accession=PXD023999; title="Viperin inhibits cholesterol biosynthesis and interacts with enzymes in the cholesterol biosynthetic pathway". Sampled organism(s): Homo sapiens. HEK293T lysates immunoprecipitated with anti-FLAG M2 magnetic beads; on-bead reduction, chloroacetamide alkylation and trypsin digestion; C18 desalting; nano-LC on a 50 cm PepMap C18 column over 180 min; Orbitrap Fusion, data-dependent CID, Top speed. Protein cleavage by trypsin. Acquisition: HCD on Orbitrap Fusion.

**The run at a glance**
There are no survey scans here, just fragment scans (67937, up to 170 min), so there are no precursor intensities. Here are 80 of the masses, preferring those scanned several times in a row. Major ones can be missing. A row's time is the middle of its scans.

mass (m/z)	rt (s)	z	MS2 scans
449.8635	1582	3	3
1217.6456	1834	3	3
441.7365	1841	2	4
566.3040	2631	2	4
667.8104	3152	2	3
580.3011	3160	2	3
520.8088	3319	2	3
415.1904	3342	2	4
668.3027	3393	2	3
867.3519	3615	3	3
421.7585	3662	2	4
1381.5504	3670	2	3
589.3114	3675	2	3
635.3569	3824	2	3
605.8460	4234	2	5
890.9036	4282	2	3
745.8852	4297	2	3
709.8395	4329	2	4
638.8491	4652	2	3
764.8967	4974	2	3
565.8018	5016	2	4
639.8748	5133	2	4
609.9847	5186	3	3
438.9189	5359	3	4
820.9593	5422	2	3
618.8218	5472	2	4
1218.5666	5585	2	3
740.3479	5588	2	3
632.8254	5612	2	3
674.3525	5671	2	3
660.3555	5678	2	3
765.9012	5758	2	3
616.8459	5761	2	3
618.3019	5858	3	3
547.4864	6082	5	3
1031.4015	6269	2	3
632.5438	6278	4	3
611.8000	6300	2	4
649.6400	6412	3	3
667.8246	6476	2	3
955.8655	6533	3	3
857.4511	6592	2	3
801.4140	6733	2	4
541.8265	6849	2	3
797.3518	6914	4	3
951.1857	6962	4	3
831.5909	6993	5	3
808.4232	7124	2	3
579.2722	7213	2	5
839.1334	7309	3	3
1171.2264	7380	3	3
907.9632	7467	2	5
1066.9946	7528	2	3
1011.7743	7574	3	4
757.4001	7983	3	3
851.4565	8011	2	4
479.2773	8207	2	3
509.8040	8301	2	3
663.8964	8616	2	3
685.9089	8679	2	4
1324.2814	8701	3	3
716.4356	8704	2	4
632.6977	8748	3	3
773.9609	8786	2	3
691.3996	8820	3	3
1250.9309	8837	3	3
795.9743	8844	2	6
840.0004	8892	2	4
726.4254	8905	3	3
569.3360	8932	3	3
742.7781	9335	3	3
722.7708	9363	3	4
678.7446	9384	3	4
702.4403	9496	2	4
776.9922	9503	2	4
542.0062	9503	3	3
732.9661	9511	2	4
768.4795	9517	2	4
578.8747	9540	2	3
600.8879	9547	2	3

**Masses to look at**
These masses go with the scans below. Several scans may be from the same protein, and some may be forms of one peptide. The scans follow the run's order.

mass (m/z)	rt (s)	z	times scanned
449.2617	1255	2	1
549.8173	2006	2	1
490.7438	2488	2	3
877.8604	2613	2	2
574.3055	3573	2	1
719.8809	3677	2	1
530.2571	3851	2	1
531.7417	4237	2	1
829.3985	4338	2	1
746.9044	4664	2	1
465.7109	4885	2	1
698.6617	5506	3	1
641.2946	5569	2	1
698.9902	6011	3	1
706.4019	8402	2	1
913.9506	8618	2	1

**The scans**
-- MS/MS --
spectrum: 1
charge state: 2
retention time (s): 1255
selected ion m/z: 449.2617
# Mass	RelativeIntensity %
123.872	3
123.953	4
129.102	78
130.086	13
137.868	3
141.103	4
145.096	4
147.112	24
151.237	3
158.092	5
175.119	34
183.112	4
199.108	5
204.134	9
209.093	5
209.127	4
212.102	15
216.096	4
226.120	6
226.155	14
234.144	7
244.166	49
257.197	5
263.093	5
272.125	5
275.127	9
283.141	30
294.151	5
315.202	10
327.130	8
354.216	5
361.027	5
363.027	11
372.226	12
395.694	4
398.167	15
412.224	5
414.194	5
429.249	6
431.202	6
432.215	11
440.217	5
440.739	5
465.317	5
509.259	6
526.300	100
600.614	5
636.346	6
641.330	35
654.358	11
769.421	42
Peak identities:
y1 +K 147.112
y2 +P 244.166
y3 +A 315.202
y4 +N 429.249
y5 +P 526.300
y6 +D 641.330
y7 +K 769.421
b2 +KK 257.197
b3 +D 372.226
b6 +PNA 654.358
y1-H2O 129.102
y1-NH3 130.086
y2-H2O 226.155
y4-NH3 412.224
b3-H2O 354.216
b6-H2O 636.346
internal-PN 212.102
internal-PNA 283.141
internal-DPN 327.130
internal-DPNA 398.167
Top candidate: KKDPNAPK
Match probability: 99%

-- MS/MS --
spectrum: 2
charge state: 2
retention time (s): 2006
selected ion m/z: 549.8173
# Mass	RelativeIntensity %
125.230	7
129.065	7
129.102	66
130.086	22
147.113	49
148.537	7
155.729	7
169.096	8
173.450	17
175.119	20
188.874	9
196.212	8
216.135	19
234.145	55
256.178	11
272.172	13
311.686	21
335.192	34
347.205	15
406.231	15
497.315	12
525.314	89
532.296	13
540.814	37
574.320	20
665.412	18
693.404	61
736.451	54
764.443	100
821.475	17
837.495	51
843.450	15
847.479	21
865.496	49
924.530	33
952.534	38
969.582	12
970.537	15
Peak identities:
y1 +K 147.113
y2 +S 234.145
y3 +T 335.192
y4 +A 406.231
y6 +PA 574.320
y9 +PTA 843.450
b2 +RV 256.178
b5 +PTA 525.314
b6++ +P 311.686
b7 +A 693.404
b7++ 347.205
b8 +A 764.443
b9 +T 865.496
b10 +S 952.534
y1-H2O 129.102
y1-NH3 130.086
y2-H2O 216.135
y10-H2O 924.530
b9-H2O 847.479
a7 665.412
a8 736.451
a9 837.495
parent-H2O++ 540.814
internal-AP 169.096
Top candidate: RVPTAPAATSK
Match probability: 99%

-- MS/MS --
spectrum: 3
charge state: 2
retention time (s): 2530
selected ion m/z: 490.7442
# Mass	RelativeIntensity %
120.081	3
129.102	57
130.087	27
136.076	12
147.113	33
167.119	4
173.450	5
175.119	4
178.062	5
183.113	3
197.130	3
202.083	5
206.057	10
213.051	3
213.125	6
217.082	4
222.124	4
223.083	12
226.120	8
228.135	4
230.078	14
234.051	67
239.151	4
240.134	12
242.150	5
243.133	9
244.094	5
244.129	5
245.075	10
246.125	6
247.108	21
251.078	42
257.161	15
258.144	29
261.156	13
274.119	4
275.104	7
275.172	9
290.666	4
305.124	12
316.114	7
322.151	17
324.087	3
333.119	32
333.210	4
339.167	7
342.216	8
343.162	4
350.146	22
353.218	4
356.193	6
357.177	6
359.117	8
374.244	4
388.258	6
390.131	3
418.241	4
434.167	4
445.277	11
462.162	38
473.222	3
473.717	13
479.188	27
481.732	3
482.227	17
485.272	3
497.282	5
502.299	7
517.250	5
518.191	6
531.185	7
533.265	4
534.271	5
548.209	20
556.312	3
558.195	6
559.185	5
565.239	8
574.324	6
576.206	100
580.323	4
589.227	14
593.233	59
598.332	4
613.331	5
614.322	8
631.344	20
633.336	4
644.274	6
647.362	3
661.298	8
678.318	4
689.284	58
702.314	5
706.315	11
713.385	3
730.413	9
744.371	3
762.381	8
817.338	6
Peak identities:
y1 +K 147.113
y2 +Q 275.172
y3 +L 388.258
y4 +N 502.299
y5 +E 631.344
b2 +WY 350.146
b3 +E 479.188
b4 +N 593.233
b5 +L 706.315
y1-H2O 129.102
y1-NH3 130.087
y2-H2O 257.161
y2-NH3 258.144
y4-NH3 485.272
y5-H2O 613.331
y5-NH3 614.322
b4-NH3 576.206
b5-NH3 689.284
b6-NH3 817.338
a2 322.151
a4 565.239
parent-H2O++ 481.732
parent-NH3++ 482.227
internal-ENL-H2O 339.167
internal-NLQ 356.193
internal-ENL 357.177
immonium Y 136.076
Top candidate: WYENLQK
Match probability: 98%

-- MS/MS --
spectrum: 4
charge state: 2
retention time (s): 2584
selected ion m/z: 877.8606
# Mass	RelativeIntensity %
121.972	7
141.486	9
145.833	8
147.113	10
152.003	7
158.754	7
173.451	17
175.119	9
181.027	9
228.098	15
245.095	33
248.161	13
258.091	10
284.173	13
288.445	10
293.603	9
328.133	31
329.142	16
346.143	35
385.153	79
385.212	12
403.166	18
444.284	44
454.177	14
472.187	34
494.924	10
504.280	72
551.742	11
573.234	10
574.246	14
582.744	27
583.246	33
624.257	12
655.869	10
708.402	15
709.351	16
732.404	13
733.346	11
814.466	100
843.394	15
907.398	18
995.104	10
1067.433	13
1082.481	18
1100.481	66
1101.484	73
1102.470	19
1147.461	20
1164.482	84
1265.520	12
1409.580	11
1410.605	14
Peak identities:
y1 +K 147.113
y2 +T 248.161
y8 907.398
y9 +C(cam) 1067.433
y10 +P 1164.482
y10++ 582.744
y11 +T 1265.520
y13 +GS 1409.580
b2 +(ac)-AM 245.095
b3 +T 346.143
b4 +G 403.166
y8-CH4SO 843.394
y10-CH4SO 1100.481
y10-NH3 1147.461
y11-H2O++ 624.257
b3-H2O 328.133
b4-H2O 385.153
b5-H2O 472.187
b6-H2O 573.234
y10++ isotope 583.246
y10-CH4SO isotope 1101.484
Top candidate: (ac)-AMTGSTPC(cam)SSM(ox)SNHTK
Match probability: 99%

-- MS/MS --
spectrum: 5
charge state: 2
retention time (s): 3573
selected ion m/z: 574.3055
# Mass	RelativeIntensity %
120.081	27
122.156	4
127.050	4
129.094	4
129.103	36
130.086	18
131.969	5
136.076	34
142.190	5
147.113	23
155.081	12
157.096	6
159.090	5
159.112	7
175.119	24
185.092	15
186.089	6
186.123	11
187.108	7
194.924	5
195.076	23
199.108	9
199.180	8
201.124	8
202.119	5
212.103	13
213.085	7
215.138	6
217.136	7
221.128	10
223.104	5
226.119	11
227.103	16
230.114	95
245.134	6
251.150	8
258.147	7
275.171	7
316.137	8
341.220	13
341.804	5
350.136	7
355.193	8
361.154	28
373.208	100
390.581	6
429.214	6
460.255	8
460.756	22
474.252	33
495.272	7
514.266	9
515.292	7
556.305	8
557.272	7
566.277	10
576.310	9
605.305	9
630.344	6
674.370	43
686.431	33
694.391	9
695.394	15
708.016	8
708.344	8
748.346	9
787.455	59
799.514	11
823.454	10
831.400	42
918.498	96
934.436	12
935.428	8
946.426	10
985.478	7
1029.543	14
Peak identities:
y1 +K 147.113
y3 +PE 373.208
y4 +T 474.252
y6 +VT 674.370
y7 +L 787.455
y8 +M 918.498
b2 +TQ 230.114
b3 +M 361.154
y1-H2O 129.103
y1-NH3 130.086
y2-H2O 258.147
y3-H2O 355.193
b2-H2O 212.103
b2-NH3 213.085
a2 202.119
internal-TP 199.108
internal-VT 201.124
internal-ML-CO 217.136
internal-PE 227.103
internal-ML 245.134
Top candidate: TQMLVTTPEK
Match probability: 99%

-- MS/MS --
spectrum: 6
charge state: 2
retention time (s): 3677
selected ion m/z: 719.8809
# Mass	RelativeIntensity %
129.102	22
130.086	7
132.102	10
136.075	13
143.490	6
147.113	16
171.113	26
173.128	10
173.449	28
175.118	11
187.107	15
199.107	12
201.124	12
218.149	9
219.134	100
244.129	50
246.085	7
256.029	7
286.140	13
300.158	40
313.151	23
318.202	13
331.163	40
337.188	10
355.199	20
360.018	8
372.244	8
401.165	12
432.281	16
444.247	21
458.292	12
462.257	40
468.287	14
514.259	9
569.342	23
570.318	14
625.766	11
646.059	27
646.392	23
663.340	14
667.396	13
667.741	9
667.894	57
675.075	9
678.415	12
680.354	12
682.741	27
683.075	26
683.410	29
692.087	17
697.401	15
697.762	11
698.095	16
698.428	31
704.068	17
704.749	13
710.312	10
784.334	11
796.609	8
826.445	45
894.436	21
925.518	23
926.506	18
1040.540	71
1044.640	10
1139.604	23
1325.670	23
Peak identities:
y1 +K 147.113
y2 +A 218.149
y4 +TL 432.281
y5 +H 569.342
y6 +Q 697.401
y7 +E 826.445
y8 +V 925.518
y9 +D 1040.540
y10 +V 1139.604
y10++ 570.318
y12 +GE 1325.670
y12++ 663.340
b2 +IG 171.113
b3 +E 300.158
b5 +VD 514.259
y1-H2O 129.102
y1-NH3 130.086
y2-NH3 201.124
internal-GEV 286.140
internal-GEVD 401.165
Top candidate: IGEVDVEQHTLAK
Match probability: 99%

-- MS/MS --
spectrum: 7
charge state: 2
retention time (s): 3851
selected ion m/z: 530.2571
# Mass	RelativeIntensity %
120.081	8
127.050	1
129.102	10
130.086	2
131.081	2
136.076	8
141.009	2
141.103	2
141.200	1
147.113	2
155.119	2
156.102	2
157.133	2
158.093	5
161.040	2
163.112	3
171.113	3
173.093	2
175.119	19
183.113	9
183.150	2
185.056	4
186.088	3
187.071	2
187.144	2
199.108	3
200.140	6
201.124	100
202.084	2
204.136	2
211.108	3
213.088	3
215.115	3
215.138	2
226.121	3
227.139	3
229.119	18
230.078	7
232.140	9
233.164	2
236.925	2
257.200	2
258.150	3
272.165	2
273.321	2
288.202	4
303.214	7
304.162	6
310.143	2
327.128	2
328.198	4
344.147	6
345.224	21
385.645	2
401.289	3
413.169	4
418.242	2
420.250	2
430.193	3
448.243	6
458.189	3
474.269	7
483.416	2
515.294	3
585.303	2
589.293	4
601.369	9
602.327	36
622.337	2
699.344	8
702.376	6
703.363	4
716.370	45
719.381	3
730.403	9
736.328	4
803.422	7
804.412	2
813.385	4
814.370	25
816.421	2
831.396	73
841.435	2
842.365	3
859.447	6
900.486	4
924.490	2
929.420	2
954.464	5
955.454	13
Peak identities:
y1 +R 175.119
y2 +G 232.140
y3 +L 345.224
y4 +E 474.269
y6 +AG 602.327
y7 +N 716.370
y8 +D 831.396
b2 +DL 229.119
b3 +D 344.147
b4 +N 458.189
y1-NH3 158.093
y2-NH3 215.115
y3-NH3 328.198
y6-NH3 585.303
y7-NH3 699.344
y8-H2O 813.385
y8-NH3 814.370
b2-H2O 211.108
a2 201.124
a4 430.193
internal-LG 171.113
internal-NA 186.088
internal-GE 187.071
internal-DN-CO 202.084
internal-DN 230.078
Top candidate: DLDNAGELGR
Match probability: 99%

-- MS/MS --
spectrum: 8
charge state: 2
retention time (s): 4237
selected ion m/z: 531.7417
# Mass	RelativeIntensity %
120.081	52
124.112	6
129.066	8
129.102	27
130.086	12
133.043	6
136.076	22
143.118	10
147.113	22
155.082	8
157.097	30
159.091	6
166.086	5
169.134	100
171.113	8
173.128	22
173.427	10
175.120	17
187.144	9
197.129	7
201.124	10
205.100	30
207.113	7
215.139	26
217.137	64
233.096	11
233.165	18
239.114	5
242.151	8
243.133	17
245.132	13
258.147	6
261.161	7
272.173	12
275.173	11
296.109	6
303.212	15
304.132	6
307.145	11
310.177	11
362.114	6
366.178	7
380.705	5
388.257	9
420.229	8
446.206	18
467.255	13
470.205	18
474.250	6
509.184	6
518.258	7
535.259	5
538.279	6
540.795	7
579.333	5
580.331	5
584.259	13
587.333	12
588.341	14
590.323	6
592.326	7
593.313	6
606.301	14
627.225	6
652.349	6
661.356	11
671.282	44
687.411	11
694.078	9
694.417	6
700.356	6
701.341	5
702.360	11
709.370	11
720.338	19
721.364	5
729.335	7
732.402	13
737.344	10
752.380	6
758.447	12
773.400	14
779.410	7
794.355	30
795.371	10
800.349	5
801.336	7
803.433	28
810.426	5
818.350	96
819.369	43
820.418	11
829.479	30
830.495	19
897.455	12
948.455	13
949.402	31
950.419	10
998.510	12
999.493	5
Peak identities:
y1 +K 147.113
y2 +Y 310.177
y3 +C(cam) 470.205
y4 +N 584.259
y5 +S 671.282
y6 +F 818.350
y7 +M 949.402
b2 +LM 245.132
y1-H2O 129.102
y1-NH3 130.086
y6-H2O 800.349
y6-NH3 801.336
a2 217.137
internal-SNC(cam) 362.114
internal-FSNC(cam) 509.184
immonium F 120.081
immonium C(cam) 133.043
immonium Y 136.076
Top candidate: LMFSNC(cam)YK
Match probability: 99%

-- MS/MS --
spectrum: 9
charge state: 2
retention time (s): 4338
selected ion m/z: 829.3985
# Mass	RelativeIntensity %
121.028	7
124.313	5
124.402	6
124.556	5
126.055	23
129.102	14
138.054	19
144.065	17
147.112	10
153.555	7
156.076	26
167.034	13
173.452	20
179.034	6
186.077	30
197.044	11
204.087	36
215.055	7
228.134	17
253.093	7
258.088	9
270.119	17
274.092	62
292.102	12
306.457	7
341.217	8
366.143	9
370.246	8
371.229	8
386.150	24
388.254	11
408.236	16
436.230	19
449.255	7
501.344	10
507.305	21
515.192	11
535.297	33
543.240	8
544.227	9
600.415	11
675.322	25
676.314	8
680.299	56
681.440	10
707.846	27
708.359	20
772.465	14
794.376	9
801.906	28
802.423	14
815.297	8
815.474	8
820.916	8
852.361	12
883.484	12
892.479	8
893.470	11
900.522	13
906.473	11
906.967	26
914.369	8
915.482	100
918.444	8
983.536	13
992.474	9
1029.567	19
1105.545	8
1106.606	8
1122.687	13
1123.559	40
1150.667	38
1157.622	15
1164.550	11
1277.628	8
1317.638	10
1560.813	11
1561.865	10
Peak identities:
y1 +K 147.112
y3 +QI 388.254
y4 +I 501.344
y5 +V 600.415
y7 +GD 772.465
y8 +Q 900.522
y9 +E 1029.567
y10 +Q 1157.622
y11 +C(cam) 1317.638
y12++ +P 707.846
y1-H2O 129.102
y3-H2O 370.246
y3-NH3 371.229
y8-NH3 883.484
Top candidate: ENPC(cam)QEQGDVIQIK
Match probability: 90%

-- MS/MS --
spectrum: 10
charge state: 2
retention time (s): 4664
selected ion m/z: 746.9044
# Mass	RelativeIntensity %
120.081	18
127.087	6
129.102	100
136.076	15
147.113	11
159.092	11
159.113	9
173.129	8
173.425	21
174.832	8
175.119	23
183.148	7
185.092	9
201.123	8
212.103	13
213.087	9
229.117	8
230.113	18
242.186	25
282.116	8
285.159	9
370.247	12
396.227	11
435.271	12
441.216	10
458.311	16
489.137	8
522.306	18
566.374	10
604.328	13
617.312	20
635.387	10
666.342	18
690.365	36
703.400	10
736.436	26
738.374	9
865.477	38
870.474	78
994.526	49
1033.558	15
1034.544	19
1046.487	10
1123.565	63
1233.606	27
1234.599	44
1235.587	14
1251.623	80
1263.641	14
Peak identities:
y1 +R 175.119
y3 +FI 435.271
y4 +S 522.306
y5 +L 635.387
y6 +T 736.436
y7 +E 865.477
y8 +E 994.526
y9 +E 1123.565
y10 +Q 1251.623
y11++ +K 690.365
b2 +LK 242.186
b3 +Q 370.247
y10-H2O 1233.606
y10-NH3 1234.599
y10-H2O++ 617.312
internal-LS-CO 173.129
internal-LS 201.123
immonium F 120.081
Top candidate: LKQEEETLSFIR
Match probability: 99%

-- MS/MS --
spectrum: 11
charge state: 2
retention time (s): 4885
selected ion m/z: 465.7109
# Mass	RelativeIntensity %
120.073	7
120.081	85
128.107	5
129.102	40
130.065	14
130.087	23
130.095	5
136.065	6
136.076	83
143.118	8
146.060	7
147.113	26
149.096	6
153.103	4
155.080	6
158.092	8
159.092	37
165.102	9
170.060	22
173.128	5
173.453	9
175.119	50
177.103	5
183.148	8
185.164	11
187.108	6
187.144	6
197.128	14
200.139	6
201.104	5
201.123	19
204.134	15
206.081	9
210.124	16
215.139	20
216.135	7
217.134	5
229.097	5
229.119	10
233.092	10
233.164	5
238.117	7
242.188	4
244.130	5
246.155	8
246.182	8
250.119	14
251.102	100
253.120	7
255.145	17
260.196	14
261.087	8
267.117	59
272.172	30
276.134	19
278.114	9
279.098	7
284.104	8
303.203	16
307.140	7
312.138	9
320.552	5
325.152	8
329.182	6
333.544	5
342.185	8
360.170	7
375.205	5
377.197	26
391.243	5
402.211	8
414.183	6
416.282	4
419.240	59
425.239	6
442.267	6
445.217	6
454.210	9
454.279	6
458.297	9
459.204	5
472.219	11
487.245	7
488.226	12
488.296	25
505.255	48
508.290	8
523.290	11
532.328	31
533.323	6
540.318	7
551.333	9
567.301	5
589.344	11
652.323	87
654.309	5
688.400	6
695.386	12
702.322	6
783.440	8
Peak identities:
y1 +R 175.119
y2 +A 246.155
y3 +M 377.197
y4 +Q 505.255
y5 +F 652.323
b2 +DY 279.098
y1-NH3 158.092
y3-NH3 360.170
y4-H2O 487.245
y4-NH3 488.226
b2-H2O 261.087
a2 251.102
immonium F 120.081
immonium Y 136.076
Top candidate: DYFQMAR
Match probability: 99%

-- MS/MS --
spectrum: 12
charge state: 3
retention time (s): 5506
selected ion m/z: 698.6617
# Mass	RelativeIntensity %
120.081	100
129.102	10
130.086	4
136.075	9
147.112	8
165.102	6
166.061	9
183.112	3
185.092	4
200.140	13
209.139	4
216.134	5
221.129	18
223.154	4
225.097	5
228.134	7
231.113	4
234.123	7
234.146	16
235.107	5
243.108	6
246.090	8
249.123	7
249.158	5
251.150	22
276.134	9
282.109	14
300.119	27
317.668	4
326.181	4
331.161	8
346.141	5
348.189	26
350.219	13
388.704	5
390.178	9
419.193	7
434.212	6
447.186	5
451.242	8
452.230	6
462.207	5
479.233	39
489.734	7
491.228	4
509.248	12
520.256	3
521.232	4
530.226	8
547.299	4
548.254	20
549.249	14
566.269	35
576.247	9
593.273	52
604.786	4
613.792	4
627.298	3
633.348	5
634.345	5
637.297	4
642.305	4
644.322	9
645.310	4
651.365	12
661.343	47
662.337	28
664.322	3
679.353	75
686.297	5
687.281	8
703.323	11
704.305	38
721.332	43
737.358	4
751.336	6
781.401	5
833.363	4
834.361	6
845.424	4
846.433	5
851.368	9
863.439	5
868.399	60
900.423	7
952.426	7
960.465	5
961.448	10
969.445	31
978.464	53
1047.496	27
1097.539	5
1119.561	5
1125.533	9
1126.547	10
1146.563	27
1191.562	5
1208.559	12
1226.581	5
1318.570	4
Peak identities:
y1 +K 147.112
y2 +S 234.146
y3 +N 348.189
y5 +NM 593.273
y6 +Q 721.332
y7 +F 868.399
y8 +T 969.445
y11 +SDF 1318.570
b2 +NL 228.134
b4 +NH 479.233
b5 +S 566.269
b6 +L 679.353
b7++ +P 388.704
b8 +S 863.439
b9 +D 978.464
b9++ 489.734
b10 +F 1125.533
b11 +T 1226.581
b11++ 613.792
y1-H2O 129.102
y1-NH3 130.086
y2-H2O 216.134
y3-NH3 331.161
y5-NH3 576.247
y6-H2O 703.323
y6-NH3 704.305
y7-NH3 851.368
y8-NH3 952.426
b4-NH3 462.207
b4-H2O++ 231.113
b5-H2O 548.254
b5-NH3 549.249
b6-H2O 661.343
b8-H2O 845.424
b9-H2O 960.465
b9-NH3 961.448
b11-H2O 1208.559
b11-H2O++ 604.786
a2 200.140
a4 451.242
a10 1097.539
parent++ 1047.496
internal-PS 185.092
internal-FT-CO 221.129
internal-HS 225.097
internal-QN 243.108
internal-NM 246.090
internal-FT 249.123
internal-FQ 276.134
internal-PSD-H2O 282.109
internal-PSD 300.119
internal-FQN 390.178
internal-PSDF 447.186
internal-TFQN 491.228
immonium F 120.081
b8-H2O isotope 846.433
b10 isotope 1126.547
Top candidate: NLNHSLPSDFTFQNMNSK
Match probability: 99%

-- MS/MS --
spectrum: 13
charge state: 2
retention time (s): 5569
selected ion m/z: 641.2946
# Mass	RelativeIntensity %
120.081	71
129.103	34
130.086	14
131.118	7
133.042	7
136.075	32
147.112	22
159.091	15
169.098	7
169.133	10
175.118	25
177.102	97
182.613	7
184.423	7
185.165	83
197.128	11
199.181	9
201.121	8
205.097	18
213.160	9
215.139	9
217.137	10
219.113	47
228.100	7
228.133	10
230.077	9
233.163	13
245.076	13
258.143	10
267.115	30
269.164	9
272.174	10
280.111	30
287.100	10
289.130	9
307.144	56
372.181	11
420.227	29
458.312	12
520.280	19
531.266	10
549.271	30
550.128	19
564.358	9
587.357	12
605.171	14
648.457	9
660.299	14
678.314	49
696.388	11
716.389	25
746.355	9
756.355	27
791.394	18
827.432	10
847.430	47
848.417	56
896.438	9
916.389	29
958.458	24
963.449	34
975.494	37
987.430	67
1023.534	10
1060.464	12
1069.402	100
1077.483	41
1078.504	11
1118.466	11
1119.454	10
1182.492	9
Peak identities:
y1 +K 147.112
y2 +C(cam) 307.144
y3 +L 420.227
y4 +E 549.271
y5 +E 678.314
y6 +L 791.394
y7 +G 848.417
y8 +D 963.449
y9 +N 1077.483
b2 +GF 205.097
y1-H2O 129.103
y1-NH3 130.086
y2-H2O 289.130
y4-H2O 531.266
y5-H2O 660.299
y9-NH3 1060.464
a2 177.102
internal-NDG 287.100
immonium F 120.081
immonium C(cam) 133.042
Top candidate: GFNDGLEELC(cam)K
Match probability: 99%

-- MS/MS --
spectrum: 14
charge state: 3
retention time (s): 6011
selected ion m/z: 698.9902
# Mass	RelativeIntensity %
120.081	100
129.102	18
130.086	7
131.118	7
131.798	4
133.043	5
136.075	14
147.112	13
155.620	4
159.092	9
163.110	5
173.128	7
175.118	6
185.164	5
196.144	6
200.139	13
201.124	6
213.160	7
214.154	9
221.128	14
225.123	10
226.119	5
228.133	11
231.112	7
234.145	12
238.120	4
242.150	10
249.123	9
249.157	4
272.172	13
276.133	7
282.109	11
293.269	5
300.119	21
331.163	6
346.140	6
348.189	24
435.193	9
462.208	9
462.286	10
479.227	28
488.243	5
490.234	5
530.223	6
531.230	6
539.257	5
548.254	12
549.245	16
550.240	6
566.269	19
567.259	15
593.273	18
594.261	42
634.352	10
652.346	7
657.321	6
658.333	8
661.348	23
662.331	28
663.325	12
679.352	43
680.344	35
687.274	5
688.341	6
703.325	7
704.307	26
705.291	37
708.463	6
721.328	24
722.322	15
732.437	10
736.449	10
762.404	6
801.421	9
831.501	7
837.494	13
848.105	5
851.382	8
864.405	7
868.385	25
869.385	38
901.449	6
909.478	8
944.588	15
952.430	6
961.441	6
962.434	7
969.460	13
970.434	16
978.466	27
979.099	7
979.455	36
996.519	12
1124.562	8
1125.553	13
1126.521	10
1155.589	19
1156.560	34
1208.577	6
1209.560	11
Compared with scan 12, this peptide measures about 0.99 Da heavier. Recurring here: that scan's b4, b5, b6, b9, b10, y1, y2 and y3. Moved by the same mass: that scan's y5 to 594.261, y6 to 722.322, y7 to 869.385, y8 to 970.434.
Peak identities:
y1 +K 147.112
y2 +S 234.145
y3 +N 348.189
y5 +N(deam)M 594.261
y6 +Q 722.322
y7 +F 869.385
y7++ 435.193
y8 +T 970.434
b2 +NL 228.133
b4 +NH 479.227
b5 +S 566.269
b6 +L 679.352
b9 +PSD 978.466
b10 +F 1125.553
y1-H2O 129.102
y1-NH3 130.086
y3-NH3 331.163
y6-H2O 704.307
y6-NH3 705.291
y7-H2O 851.382
y8-H2O 952.430
y9-H2O++ 550.240
y15-H2O++ 868.385
b4-NH3 462.208
b4-H2O++ 231.112
b5-H2O 548.254
b5-NH3 549.245
b6-H2O 661.348
b6-NH3 662.331
b9-NH3 961.441
b11-H2O 1208.577
b11-NH3 1209.560
a2 200.139
internal-SL-CO 173.128
internal-SL 201.124
internal-FT-CO 221.128
internal-FT 249.123
internal-FQ 276.133
internal-PSD-H2O 282.109
internal-PSD 300.119
immonium F 120.081
Top candidate: NLNHSLPSDFTFQN(deam)MNSK
Match probability: 75%
Not ruled out: NLNHSLPSDFTFQ(deam)NMNSK, probability 10%

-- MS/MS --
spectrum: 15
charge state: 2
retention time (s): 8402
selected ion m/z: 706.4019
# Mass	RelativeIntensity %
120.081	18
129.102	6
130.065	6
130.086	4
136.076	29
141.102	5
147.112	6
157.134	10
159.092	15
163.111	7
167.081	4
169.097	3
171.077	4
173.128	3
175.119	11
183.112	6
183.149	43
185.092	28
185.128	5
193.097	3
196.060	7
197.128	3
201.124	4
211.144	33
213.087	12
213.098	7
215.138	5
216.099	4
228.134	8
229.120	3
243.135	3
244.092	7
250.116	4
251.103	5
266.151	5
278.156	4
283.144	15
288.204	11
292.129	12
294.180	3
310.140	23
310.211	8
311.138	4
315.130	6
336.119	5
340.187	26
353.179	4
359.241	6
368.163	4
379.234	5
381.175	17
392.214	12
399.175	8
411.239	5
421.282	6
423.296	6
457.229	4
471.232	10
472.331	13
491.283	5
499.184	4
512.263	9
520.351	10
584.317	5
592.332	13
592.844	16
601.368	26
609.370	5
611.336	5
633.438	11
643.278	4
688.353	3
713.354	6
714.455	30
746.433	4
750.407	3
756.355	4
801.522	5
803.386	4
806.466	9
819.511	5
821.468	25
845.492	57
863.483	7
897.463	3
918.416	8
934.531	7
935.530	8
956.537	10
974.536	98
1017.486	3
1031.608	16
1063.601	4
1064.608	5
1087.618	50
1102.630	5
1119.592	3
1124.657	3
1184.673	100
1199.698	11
Peak identities:
y1 +R 175.119
y2 +L 288.204
y3 +A 359.241
y4 +I 472.331
y5 +E 601.368
y6 +L 714.455
y7 +M 845.492
y8 +E 974.536
y9 +L 1087.618
y10 +P 1184.673
y10++ 592.844
b3 +GAV 228.134
y8-H2O 956.537
internal-VPL 310.211
internal-PLE 340.187
internal-PLEM 471.232
internal-PLEMLE 713.354
Top candidate: GAVPLEMLEIALR
Match probability: 99%

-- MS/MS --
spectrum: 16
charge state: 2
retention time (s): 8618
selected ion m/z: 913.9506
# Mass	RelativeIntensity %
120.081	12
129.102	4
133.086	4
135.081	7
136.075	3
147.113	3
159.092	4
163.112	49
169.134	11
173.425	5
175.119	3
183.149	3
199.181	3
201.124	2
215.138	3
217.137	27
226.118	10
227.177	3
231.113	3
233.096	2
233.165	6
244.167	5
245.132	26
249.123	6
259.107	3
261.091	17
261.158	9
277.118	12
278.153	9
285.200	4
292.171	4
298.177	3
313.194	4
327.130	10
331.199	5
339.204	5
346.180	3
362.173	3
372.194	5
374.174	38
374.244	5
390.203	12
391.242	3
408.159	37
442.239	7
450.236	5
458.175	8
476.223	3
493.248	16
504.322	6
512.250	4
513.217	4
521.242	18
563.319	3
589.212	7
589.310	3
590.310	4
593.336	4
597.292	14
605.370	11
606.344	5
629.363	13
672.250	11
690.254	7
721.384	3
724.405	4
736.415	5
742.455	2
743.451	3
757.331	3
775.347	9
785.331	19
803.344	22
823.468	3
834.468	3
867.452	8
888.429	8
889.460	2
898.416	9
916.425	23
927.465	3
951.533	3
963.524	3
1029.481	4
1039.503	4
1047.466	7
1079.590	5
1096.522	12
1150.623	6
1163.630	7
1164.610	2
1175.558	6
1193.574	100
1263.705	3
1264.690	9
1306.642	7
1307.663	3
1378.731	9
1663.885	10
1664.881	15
Peak identities:
y1 +K 147.113
y2 +M 278.153
y3 +L 391.242
y4 +L 504.322
y5 +T 605.370
y6 +M 736.415
y7 +M 867.452
y9 +GD 1039.503
y10 +G 1096.522
y11 +P 1193.574
y11++ 597.292
b2 +IM 245.132
b3 +E 374.174
b4 +F 521.242
y1-H2O 129.102
y11-H2O 1175.558
a2 217.137
a3 346.180
a4 493.248
internal-PGGD 327.130
internal-EFL-H2O 372.194
internal-EFL 390.203
internal-MEF 408.159
internal-PGGDMM 589.212
immonium F 120.081
Top candidate: IMEFLPGGDMMTLLMK
Match probability: 99%

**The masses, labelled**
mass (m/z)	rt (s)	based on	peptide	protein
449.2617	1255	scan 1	KKDPNAPK	HMGB2 (or a close relative)
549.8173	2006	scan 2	RVPTAPAATSK	CCNB1
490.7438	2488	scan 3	WYENLQK	USP34
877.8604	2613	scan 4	(ac)-AMTGSTPC(cam)SSM(ox)SNHTK	STK38
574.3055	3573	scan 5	TQMLVTTPEK	ASCC3
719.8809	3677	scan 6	IGEVDVEQHTLAK	CCNB1
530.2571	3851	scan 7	DLDNAGELGR	POLR1A
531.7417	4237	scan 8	LMFSNC(cam)YK	BRD4 (or a close relative)
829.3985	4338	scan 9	ENPC(cam)QEQGDVIQIK	NELFA
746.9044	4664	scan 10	LKQEEETLSFIR	EXOC7
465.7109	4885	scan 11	DYFQMAR	TTK
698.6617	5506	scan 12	NLNHSLPSDFTFQNMNSK	STK38
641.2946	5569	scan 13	GFNDGLEELC(cam)K	EXOC7
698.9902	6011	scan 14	NLNHSLPSDFTFQN(deam)MNSK (site uncertain)	STK38
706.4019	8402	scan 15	GAVPLEMLEIALR	TTK
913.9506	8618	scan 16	IMEFLPGGDMMTLLMK	STK38 (or a close relative)

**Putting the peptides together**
- Scans 2 and 6: 2 peptides of G2/mitotic-specific cyclin-B1 (CCNB1, P14635). These scans cover residues 26-36 and 312-324 of its 433 residues.
- Scans 4, 12, 14 and 16: 3 peptides of Serine/threonine-protein kinase 38 (STK38, Q15208). These scans cover residues 2-17, 165-180 and 248-265 of its 465 residues. 1 of the peptides could also come from a close relative.
- Scans 10 and 13: 2 peptides of Exocyst complex component 7 (EXOC7, Q9UPT5). These scans cover residues 18-29 and 658-668 of its 735 residues.
- Scans 11 and 15: 2 peptides of Dual specificity protein kinase TTK (TTK, P33981). These scans cover residues 130-136 and 173-185 of its 857 residues.